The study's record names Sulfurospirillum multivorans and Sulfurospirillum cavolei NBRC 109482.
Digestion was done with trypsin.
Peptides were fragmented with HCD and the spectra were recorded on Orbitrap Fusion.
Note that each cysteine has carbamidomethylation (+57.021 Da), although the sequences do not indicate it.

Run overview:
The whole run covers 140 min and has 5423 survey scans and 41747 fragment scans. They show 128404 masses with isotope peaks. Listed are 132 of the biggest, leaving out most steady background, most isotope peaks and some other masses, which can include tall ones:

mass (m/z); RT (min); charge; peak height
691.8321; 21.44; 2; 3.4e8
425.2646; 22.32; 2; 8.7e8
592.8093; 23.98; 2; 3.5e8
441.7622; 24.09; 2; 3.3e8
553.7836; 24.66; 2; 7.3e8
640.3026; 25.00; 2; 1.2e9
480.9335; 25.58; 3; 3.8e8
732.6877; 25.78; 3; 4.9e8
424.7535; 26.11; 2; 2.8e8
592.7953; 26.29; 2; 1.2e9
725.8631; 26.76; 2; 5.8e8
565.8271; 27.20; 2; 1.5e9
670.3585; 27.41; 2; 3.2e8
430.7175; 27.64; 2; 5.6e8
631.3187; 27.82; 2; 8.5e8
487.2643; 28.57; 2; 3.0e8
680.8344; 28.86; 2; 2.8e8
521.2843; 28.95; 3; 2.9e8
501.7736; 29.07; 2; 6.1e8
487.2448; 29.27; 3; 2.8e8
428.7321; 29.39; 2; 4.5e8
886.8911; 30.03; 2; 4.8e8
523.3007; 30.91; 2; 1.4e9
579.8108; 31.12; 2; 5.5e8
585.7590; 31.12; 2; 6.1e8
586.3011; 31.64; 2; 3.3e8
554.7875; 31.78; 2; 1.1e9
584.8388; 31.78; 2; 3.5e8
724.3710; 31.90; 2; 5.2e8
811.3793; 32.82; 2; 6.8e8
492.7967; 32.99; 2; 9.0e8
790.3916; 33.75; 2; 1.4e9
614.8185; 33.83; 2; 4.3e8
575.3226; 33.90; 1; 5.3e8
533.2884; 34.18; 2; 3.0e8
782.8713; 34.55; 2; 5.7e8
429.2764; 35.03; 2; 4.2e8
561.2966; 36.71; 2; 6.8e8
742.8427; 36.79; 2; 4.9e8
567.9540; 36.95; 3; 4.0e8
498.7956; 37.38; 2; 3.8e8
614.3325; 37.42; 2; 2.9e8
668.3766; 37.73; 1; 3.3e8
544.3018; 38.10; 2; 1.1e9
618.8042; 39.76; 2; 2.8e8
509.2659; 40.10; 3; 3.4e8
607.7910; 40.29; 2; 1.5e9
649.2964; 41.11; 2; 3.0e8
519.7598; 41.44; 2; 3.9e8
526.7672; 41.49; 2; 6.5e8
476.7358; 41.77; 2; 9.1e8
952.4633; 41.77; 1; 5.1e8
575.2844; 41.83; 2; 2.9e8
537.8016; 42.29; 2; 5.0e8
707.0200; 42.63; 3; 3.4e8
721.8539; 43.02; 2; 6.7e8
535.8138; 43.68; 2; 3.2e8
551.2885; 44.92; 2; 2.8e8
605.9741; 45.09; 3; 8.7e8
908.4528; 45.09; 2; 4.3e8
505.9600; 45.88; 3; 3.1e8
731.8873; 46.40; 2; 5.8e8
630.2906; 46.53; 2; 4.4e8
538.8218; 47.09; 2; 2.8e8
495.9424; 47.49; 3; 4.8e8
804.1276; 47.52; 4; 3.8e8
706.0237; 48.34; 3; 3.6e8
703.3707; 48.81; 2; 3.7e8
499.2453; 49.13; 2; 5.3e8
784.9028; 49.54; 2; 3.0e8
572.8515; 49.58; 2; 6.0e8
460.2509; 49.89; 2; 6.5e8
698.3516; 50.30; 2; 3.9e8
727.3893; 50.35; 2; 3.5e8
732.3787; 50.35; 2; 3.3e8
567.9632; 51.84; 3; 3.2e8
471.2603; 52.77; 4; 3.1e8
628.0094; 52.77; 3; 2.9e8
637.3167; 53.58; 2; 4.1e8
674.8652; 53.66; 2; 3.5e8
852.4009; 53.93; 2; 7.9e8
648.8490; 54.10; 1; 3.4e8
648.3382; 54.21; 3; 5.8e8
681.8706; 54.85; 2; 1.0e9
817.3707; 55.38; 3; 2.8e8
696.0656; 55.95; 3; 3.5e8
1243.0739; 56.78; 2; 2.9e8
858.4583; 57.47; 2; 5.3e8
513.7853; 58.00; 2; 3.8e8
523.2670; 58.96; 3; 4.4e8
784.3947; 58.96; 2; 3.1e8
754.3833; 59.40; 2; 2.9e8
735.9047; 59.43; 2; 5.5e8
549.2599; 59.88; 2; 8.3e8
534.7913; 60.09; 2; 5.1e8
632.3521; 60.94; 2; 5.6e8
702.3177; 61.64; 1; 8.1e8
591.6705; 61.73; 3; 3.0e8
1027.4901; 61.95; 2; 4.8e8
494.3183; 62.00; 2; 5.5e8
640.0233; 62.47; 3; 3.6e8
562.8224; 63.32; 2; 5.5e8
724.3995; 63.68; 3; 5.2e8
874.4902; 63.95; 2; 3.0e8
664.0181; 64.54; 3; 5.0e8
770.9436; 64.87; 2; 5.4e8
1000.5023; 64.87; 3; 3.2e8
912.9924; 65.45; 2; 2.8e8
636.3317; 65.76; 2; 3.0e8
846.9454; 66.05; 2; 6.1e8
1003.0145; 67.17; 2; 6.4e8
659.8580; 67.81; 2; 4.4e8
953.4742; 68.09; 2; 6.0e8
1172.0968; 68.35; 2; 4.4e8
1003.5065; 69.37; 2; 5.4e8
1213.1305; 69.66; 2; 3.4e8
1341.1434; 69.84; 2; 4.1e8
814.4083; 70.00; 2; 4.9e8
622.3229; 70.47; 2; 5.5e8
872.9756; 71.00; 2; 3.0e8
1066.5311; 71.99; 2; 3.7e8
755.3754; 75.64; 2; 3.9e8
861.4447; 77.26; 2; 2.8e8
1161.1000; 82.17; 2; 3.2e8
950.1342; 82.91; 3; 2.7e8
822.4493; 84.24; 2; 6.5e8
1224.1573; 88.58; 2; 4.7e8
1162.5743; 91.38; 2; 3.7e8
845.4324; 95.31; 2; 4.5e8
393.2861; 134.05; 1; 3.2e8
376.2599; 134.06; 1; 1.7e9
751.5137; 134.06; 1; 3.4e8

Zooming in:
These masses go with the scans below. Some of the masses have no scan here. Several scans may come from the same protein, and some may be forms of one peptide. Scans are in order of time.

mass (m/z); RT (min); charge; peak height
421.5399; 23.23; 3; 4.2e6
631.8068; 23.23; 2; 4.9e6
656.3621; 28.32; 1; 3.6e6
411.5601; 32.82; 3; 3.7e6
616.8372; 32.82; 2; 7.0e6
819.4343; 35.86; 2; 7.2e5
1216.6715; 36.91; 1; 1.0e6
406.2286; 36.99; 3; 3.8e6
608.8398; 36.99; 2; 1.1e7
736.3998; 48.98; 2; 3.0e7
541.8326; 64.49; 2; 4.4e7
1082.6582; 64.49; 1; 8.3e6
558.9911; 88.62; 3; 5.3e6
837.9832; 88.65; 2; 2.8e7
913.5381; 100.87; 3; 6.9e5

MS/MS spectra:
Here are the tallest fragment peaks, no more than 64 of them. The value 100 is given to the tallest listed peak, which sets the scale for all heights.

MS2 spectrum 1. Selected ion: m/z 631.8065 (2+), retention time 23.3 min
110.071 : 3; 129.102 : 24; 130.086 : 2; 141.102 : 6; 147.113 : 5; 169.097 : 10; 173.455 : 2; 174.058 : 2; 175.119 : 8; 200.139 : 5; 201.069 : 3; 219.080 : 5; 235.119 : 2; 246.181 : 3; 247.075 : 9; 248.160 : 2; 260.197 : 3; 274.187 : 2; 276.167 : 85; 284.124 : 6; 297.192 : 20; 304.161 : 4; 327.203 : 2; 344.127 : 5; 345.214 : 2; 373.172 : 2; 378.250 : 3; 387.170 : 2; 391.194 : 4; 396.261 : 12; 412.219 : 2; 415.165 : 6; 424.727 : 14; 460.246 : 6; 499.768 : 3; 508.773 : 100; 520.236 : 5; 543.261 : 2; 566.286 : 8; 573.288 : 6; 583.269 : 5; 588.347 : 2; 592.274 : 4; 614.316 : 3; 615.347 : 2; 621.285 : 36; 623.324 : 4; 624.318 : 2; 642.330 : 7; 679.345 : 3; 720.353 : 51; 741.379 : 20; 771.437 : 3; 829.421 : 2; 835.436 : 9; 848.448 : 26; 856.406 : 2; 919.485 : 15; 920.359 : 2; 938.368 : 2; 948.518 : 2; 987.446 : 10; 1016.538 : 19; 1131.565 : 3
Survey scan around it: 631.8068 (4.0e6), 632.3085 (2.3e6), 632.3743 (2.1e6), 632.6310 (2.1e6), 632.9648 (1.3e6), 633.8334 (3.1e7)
Peptide call: MDPAKVTEDTR - 99%
Assignments:
- 175.12: y1
- 276.17: y2
- 391.19: y3
- 520.24: y4
- 621.29: y5
- 720.35: y6
- 848.45: y7
- 424.73: y7^2+
- 919.49: y8
- 460.25: y8^2+
- 1016.54: y9
- 508.77: y9^2+
- 1131.57: y10
- 566.29: y10^2+
- 247.08: b2
- 344.13: b3
- 415.17: b4
- 543.26: b5
- 642.33: b6
- 987.45: b9
- 499.77: y9-18^2+
- 624.32: b6-18
- 219.08: a2
- 387.17: a4
- 141.10: internal-PA-28
- 169.10: internal-PA
- 200.14: internal-AK
- 284.12: internal-DPA
- 297.19: internal-PAK
- 396.26: internal-PAKV
- 412.22: internal-DPAK

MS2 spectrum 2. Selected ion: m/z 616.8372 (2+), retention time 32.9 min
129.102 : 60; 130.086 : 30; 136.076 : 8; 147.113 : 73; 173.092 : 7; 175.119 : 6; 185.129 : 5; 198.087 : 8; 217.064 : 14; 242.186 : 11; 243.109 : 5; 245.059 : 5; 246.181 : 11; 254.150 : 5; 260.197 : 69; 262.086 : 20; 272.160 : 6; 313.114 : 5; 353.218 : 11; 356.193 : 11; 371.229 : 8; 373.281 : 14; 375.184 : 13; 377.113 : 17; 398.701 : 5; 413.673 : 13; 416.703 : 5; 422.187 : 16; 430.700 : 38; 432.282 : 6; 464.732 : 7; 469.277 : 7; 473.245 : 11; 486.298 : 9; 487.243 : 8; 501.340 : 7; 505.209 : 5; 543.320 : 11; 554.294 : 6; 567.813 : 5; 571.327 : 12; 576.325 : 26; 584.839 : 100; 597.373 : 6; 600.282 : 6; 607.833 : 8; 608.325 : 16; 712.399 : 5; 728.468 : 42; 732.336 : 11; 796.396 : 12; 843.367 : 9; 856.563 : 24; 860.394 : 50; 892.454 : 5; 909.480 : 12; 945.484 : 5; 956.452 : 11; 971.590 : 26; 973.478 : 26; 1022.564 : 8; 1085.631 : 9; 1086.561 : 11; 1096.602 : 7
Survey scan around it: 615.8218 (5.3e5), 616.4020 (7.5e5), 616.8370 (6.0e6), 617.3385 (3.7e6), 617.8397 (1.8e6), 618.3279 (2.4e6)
Peptide call: M[Oxidation]NDKLNQILK - 99%
Assignments:
- 147.11: y1
- 260.20: y2
- 373.28: y3
- 501.34: y4
- 728.47: y6
- 856.56: y7
- 971.59: y8
- 486.30: y8^2+
- 1085.63: y9
- 543.32: y9^2+
- 262.09: b2
- 377.11: b3
- 505.21: b4
- 732.34: b6
- 860.39: b7
- 430.70: b7^2+
- 973.48: b8
- 487.24: b8^2+
- 1086.56: b9
- 129.10: y1-18
- 130.09: y1-17
- 242.19: y2-18
- 198.09: b2-64
- 245.06: b2-17
- 313.11: b3-64
- 554.29: b5-64
- 600.28: b5-18
- 796.40: b7-64
- 843.37: b7-17
- 422.19: b7-17^2+
- 909.48: b8-64
- 956.45: b8-17
- 1022.56: b9-64
- 945.48: a8
- 584.84: parent-64^2+
- 607.83: parent-18^2+
- 608.33: parent-17^2+
- 243.11: internal-NQ
- 356.19: internal-LNQ
- 469.28: internal-LNQI

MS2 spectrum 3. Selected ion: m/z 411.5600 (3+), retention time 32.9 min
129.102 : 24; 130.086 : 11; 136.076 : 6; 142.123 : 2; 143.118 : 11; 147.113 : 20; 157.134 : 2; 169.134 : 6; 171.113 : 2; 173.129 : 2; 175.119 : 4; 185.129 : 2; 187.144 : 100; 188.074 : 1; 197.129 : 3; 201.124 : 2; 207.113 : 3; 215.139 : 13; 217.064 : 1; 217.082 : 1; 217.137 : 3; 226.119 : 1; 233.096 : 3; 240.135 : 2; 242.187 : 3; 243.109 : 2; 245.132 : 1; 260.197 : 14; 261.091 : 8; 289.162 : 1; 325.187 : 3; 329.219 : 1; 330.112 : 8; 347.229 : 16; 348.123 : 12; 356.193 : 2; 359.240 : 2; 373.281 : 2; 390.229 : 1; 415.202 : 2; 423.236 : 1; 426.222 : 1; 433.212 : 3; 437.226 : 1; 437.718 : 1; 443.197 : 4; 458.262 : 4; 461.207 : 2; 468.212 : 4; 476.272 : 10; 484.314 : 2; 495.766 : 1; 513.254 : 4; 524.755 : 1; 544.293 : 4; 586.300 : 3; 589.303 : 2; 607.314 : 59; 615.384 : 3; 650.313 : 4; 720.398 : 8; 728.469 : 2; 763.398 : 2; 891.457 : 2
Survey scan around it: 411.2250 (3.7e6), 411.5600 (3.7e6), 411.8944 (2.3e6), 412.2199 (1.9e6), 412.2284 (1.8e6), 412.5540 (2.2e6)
Same neutral mass as scan 2, in a different charge state and at about the same time. Recurring here: that scan's y1, y2, y3 and y6.
Peptide call: M[Oxidation]NDKLNQILK - 99%
Assignments:
- 147.11: y1
- 260.20: y2
- 373.28: y3
- 187.14: y3^2+
- 615.38: y5
- 728.47: y6
- 129.10: y1-18
- 130.09: y1-17
- 242.19: y2-18
- 484.31: y4-17
- 390.23: parent-64^3+
- 356.19: internal-LNQ

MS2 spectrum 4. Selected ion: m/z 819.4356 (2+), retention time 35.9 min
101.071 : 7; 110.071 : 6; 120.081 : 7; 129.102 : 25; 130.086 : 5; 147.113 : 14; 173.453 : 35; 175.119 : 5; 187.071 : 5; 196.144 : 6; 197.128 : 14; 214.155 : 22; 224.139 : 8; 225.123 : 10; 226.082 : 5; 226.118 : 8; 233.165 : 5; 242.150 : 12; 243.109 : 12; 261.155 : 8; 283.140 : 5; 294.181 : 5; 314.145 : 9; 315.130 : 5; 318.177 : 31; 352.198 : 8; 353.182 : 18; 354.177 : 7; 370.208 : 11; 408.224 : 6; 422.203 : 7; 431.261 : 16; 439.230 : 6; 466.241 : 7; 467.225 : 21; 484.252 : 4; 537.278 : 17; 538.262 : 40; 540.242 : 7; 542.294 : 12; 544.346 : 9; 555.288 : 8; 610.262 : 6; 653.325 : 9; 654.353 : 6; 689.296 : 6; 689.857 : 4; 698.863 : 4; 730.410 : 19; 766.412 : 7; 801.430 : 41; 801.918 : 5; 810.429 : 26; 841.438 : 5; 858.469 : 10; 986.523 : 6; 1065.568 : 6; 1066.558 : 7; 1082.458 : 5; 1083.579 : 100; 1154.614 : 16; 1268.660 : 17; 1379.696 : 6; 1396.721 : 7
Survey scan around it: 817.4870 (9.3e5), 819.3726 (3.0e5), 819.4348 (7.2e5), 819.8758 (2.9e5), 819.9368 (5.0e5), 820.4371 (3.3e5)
Peptide call: QLQNAPQQGELLGNK - 99%
Assignments:
- 147.11: y1
- 261.16: y2
- 318.18: y3
- 431.26: y4
- 544.35: y5
- 730.41: y7
- 858.47: y8
- 986.52: y9
- 1083.58: y10
- 542.29: y10^2+
- 1154.61: y11
- 1268.66: y12
- 1396.72: y13
- 698.86: y13^2+
- 242.15: b2
- 370.21: b3
- 484.25: b4
- 555.29: b5
- 129.10: y1-18
- 130.09: y1-17
- 841.44: y8-17
- 1065.57: y10-18
- 1066.56: y10-17
- 1379.70: y13-17
- 689.86: y13-18^2+
- 224.14: b2-18
- 225.12: b2-17
- 352.20: b3-18
- 353.18: b3-17
- 466.24: b4-18
- 467.23: b4-17
- 537.28: b5-18
- 538.26: b5-17
- 101.07: a1
- 214.16: a2
- 810.43: parent-18^2+
- 187.07: internal-GE
- 226.12: internal-PQ
- 243.11: internal-QN
- 283.14: internal-NAP
- 314.15: internal-QNA
- 315.13: internal-QGE
- 354.18: internal-PQQ
- 540.24: internal-PQQGE
- 653.33: internal-PQQGEL

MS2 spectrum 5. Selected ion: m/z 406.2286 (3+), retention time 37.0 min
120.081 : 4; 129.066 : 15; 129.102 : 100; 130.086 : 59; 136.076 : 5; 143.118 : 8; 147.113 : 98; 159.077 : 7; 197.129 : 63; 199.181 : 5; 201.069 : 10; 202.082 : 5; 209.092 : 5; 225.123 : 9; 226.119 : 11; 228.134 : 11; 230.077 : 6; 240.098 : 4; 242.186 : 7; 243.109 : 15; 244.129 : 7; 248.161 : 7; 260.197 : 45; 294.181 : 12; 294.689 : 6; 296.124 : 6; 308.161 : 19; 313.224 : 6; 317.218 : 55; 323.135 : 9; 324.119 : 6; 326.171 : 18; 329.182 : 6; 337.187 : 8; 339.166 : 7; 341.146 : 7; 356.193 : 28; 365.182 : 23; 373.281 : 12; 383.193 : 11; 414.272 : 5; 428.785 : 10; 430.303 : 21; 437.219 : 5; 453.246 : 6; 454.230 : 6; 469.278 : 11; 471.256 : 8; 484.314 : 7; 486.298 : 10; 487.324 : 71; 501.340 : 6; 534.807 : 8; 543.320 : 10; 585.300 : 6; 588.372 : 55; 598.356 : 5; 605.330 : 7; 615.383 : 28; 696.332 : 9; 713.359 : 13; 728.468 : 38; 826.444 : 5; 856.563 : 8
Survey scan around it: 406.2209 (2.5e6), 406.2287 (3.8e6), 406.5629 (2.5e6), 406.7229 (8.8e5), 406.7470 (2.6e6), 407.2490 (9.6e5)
Relative to scan 3, the neutral mass is about 15.99 Da lighter. Recurring here: scan 3's y1, y2, y3, y5 and y6.
Peptide call: MNDKLNQILK - 99%
Assignments:
- 147.11: y1
- 260.20: y2
- 373.28: y3
- 501.34: y4
- 615.38: y5
- 728.47: y6
- 856.56: y7
- 428.79: y7^2+
- 486.30: y8^2+
- 543.32: y9^2+
- 129.10: y1-18
- 130.09: y1-17
- 242.19: y2-18
- 484.31: y4-17
- 598.36: y5-17
- 534.81: y9-17^2+
- 356.19: internal-LNQ
- 469.28: internal-LNQI
- 471.26: internal-NDKL

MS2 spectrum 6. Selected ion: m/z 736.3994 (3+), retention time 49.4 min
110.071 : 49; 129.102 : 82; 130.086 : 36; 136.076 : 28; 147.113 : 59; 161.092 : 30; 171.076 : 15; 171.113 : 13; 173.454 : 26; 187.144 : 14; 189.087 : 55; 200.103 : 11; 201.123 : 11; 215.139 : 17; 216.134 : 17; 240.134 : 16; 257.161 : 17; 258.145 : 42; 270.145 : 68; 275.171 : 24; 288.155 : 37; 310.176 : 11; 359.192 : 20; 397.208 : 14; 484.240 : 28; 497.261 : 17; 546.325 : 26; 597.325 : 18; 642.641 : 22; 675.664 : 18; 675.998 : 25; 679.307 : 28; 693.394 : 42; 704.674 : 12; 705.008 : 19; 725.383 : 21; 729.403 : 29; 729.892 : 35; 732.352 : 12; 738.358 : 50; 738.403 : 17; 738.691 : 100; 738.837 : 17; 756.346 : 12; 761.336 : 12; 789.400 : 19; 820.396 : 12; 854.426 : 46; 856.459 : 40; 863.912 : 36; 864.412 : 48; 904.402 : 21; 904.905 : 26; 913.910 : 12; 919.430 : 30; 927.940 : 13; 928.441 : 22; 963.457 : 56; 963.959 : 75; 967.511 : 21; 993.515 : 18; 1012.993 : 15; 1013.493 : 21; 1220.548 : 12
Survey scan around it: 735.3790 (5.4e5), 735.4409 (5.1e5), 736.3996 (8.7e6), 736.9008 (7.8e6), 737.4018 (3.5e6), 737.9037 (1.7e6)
Peptide call: none found

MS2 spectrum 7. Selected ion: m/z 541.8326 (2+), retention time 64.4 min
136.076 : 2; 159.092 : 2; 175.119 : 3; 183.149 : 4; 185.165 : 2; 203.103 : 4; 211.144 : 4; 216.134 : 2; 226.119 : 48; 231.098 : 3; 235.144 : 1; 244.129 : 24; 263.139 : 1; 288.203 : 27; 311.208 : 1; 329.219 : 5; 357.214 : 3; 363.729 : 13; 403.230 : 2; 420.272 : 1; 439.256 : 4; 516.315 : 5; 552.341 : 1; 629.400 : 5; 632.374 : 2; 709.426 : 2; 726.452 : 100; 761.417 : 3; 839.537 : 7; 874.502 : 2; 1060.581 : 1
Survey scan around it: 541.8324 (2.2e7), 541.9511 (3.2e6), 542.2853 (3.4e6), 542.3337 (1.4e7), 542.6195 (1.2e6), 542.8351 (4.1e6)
Peptide call: GSVIPLIDLR - 99%
Assignments:
- 175.12: y1
- 288.20: y2
- 403.23: y3
- 516.32: y4
- 629.40: y5
- 726.45: y6
- 363.73: y6^2+
- 839.54: y7
- 420.27: y7^2+
- 244.13: b3
- 357.21: b4
- 709.43: y6-17
- 226.12: b3-18
- 216.13: a3
- 329.22: a4
- 183.15: internal-IP-28
- 211.14: internal-IP
- 439.26: internal-PLID
- 552.34: internal-PLIDL

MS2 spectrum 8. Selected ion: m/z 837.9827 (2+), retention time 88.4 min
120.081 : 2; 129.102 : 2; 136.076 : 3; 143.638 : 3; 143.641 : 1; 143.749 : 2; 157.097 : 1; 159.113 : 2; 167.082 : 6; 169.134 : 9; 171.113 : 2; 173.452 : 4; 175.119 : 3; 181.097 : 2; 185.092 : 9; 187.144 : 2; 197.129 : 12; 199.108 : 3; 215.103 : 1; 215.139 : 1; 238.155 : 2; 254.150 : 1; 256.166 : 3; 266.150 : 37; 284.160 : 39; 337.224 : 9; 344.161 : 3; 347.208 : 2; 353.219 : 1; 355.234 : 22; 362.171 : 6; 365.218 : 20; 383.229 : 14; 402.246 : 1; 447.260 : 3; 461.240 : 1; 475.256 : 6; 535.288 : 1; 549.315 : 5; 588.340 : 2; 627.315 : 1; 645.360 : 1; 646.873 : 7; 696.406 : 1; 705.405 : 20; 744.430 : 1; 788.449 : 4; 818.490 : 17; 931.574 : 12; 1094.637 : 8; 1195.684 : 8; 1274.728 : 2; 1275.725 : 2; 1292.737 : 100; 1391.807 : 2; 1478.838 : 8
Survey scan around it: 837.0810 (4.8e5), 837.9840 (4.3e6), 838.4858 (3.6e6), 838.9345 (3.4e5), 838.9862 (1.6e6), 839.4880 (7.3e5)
Peptide call: VPSVPTYILGVFNLR - 99%
Assignments:
- 175.12: y1
- 402.25: y3
- 549.32: y4
- 705.41: y6
- 818.49: y7
- 931.57: y8
- 1094.64: y9
- 1195.68: y10
- 1292.74: y11
- 646.87: y11^2+
- 1391.81: y12
- 696.41: y12^2+
- 1478.84: y13
- 788.45: y14^2+
- 197.13: b2
- 284.16: b3
- 383.23: b4
- 1274.73: y11-18
- 266.15: b3-18
- 365.22: b4-18
- 169.13: a2
- 256.17: a3
- 355.23: a4
- 129.10: internal-GV-28
- 157.10: internal-GV
- 167.08: internal-PS-18
- 171.11: internal-LG
- 181.10: internal-PT-18
- 185.09: internal-PS
- 199.11: internal-PT
- 344.16: internal-PTY-18
- 362.17: internal-PTY
- 447.26: internal-YILG
- 461.24: internal-VPTY
- 475.26: internal-PTYI
- 588.34: internal-PTYIL
- 645.36: internal-PTYILG
- 120.08: Imm-F
- 136.08: Imm-Y
- 1275.73: y11-18 iso1

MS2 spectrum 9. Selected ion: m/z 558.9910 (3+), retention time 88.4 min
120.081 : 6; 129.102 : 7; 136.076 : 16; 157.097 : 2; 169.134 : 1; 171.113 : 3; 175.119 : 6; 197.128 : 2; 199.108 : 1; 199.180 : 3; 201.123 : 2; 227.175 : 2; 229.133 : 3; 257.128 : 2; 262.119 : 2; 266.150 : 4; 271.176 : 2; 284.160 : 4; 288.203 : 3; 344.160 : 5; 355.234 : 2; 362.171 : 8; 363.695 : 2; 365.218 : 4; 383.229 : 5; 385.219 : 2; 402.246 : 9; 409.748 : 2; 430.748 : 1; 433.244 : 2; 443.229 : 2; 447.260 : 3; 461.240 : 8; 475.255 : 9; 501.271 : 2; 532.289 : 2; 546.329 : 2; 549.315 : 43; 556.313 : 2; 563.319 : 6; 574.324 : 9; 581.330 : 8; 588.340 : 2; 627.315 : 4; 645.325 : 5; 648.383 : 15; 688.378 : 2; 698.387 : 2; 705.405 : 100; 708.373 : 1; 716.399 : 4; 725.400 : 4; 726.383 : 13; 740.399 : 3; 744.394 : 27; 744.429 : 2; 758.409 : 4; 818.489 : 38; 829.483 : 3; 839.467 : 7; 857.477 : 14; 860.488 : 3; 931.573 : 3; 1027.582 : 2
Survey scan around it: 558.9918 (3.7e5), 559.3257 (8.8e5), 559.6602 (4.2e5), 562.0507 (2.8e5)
The same neutral mass as scan 8, at another charge and at about the same time. The peaks in common include scan 8's b3, b4, y1, y3, y4, y6, y7 and y8.
Peptide call: VPSVPTYILGVFNLR - 99%
Assignments:
- 175.12: y1
- 288.20: y2
- 402.25: y3
- 549.32: y4
- 648.38: y5
- 705.41: y6
- 818.49: y7
- 409.75: y7^2+
- 931.57: y8
- 197.13: b2
- 284.16: b3
- 383.23: b4
- 581.33: b6
- 744.39: b7
- 857.48: b8
- 1027.58: b10
- 271.18: y2-17
- 385.22: y3-17
- 532.29: y4-17
- 688.38: y6-17
- 266.15: b3-18
- 365.22: b4-18
- 563.32: b6-18
- 726.38: b7-18
- 839.47: b8-18
- 169.13: a2
- 355.23: a4
- 716.40: a7
- 829.48: a8
- 129.10: internal-GV-28
- 157.10: internal-GV
- 171.11: internal-LG
- 199.11: internal-PT
- 199.18: internal-IL-28
- 227.18: internal-IL
- 262.12: internal-FN
- 344.16: internal-PTY-18
- 362.17: internal-PTY
- 447.26: internal-YILG
- 461.24: internal-VPTY
- 475.26: internal-PTYI
- 588.34: internal-PTYIL
- 645.33: internal-PSVPTY
- 120.08: Imm-F
- 136.08: Imm-Y

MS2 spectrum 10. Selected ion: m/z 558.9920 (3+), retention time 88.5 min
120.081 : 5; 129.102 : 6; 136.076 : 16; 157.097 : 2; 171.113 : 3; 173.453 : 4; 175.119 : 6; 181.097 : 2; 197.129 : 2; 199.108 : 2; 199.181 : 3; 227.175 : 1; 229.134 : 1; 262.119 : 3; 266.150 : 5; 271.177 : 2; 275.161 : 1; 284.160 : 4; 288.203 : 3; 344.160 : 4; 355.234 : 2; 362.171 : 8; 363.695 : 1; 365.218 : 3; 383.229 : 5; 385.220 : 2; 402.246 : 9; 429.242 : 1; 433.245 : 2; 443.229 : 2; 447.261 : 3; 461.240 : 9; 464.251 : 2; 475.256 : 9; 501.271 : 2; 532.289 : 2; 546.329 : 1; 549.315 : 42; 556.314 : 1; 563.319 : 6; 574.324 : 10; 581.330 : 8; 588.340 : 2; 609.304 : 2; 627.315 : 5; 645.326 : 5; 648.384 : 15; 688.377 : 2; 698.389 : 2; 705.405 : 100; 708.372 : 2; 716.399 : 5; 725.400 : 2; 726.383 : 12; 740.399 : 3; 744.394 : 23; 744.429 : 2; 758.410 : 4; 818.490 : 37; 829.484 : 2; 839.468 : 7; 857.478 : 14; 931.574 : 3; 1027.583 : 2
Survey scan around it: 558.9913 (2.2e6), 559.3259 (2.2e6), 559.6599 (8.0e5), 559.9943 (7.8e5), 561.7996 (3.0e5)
Same precursor as scan 9 and at about the same time. The peaks in common include scan 9's y1, y2, y3, y4, y5, y6, y7 and y8.
Peptide call: VPSVPTYILGVFNLR - 99%
Assignments:
- 175.12: y1
- 288.20: y2
- 402.25: y3
- 549.32: y4
- 275.16: y4^2+
- 648.38: y5
- 705.41: y6
- 818.49: y7
- 931.57: y8
- 197.13: b2
- 284.16: b3
- 383.23: b4
- 581.33: b6
- 744.39: b7
- 857.48: b8
- 1027.58: b10
- 271.18: y2-17
- 385.22: y3-17
- 532.29: y4-17
- 688.38: y6-17
- 266.15: b3-18
- 365.22: b4-18
- 563.32: b6-18
- 726.38: b7-18
- 839.47: b8-18
- 355.23: a4
- 716.40: a7
- 829.48: a8
- 129.10: internal-GV-28
- 157.10: internal-GV
- 171.11: internal-LG
- 181.10: internal-PT-18
- 199.11: internal-PT
- 199.18: internal-IL-28
- 227.18: internal-IL
- 262.12: internal-FN
- 344.16: internal-PTY-18
- 362.17: internal-PTY
- 447.26: internal-YILG
- 461.24: internal-VPTY
- 475.26: internal-PTYI
- 588.34: internal-PTYIL
- 645.33: internal-PSVPTY
- 120.08: Imm-F
- 136.08: Imm-Y

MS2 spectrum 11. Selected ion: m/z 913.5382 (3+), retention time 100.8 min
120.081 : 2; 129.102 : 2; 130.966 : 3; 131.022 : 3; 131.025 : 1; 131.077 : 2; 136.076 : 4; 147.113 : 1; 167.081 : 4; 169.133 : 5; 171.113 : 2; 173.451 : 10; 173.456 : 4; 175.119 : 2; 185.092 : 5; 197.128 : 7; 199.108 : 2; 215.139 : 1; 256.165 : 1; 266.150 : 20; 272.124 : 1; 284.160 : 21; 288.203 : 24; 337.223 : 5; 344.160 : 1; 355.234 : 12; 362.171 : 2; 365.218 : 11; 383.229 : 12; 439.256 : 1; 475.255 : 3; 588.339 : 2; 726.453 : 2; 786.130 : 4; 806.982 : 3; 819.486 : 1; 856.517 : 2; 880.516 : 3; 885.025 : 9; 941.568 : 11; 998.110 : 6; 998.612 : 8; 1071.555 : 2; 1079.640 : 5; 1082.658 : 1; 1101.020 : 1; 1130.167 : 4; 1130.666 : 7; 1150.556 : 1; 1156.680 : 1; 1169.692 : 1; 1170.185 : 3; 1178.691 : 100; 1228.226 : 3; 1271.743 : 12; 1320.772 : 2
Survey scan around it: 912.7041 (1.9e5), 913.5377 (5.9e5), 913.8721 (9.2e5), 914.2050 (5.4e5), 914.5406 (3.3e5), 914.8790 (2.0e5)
Compared with scan 10, this peptide measures about 1063.64 Da heavier. Recurring here: that scan's b2, b3, b4, y1 and y2. Shifted by that mass, divided by the ion's charge: scan 10's y4^2+ to 806.98 (y14^2+ here).
Peptide call: VPSVPTYILGVFNLRGSVIPLIDLR - 99%
Assignments:
- 175.12: y1
- 288.20: y2
- 726.45: y6
- 1082.66: y10
- 806.98: y14^2+
- 856.52: y15^2+
- 885.03: y16^2+
- 941.57: y17^2+
- 998.11: y18^2+
- 1079.64: y19^2+
- 1130.17: y20^2+
- 1178.69: y21^2+
- 1228.23: y22^2+
- 1271.74: y23^2+
- 880.52: y24^3+
- 197.13: b2
- 284.16: b3
- 383.23: b4
- 1169.69: y21-18^2+
- 1170.19: y21-17^2+
- 266.15: b3-18
- 365.22: b4-18
- 169.13: a2
- 256.17: a3
- 355.23: a4
- 167.08: internal-PS-18
- 171.11: internal-LG
- 185.09: internal-PS
- 199.11: internal-PT
- 344.16: internal-PTY-18
- 362.17: internal-PTY
- 439.26: internal-PLID
- 475.26: internal-PTYI
- 588.34: internal-PTYIL
- 120.08: Imm-F
- 136.08: Imm-Y
- 998.61: y18^2+ iso1
- 1130.67: y20^2+ iso1

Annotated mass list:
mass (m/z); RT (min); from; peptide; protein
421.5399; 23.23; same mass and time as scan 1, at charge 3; MDPAKVTEDTR; cheW1
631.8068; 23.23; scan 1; MDPAKVTEDTR; cheW1
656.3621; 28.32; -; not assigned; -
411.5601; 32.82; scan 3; M[Oxidation]NDKLNQILK; cheW1
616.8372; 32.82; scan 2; M[Oxidation]NDKLNQILK; cheW1
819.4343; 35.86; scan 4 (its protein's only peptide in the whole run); QLQNAPQQGELLGNK; Uncharacterized protein (A0AA86AL63) (rests on one peptide)
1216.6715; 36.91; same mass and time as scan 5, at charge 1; MNDKLNQILK; cheW1
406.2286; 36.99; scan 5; MNDKLNQILK; cheW1
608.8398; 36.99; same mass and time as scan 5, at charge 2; MNDKLNQILK; cheW1
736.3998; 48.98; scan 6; not assigned; -
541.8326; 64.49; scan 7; GSVIPLIDLR; cheW1
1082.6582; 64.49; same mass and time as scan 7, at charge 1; GSVIPLIDLR; cheW1
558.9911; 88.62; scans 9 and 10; VPSVPTYILGVFNLR; cheW1
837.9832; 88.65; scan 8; VPSVPTYILGVFNLR; cheW1
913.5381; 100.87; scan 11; VPSVPTYILGVFNLRGSVIPLIDLR; cheW1

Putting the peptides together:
- Scans 1, 2, 3, 5, 7, 8, 9, 10 and 11: 5 peptides of Chemotaxis protein CheW (cheW1, A0AA86AJH4). These scans cover residues 1-10, 58-82 and 87-97 of its 164 residues.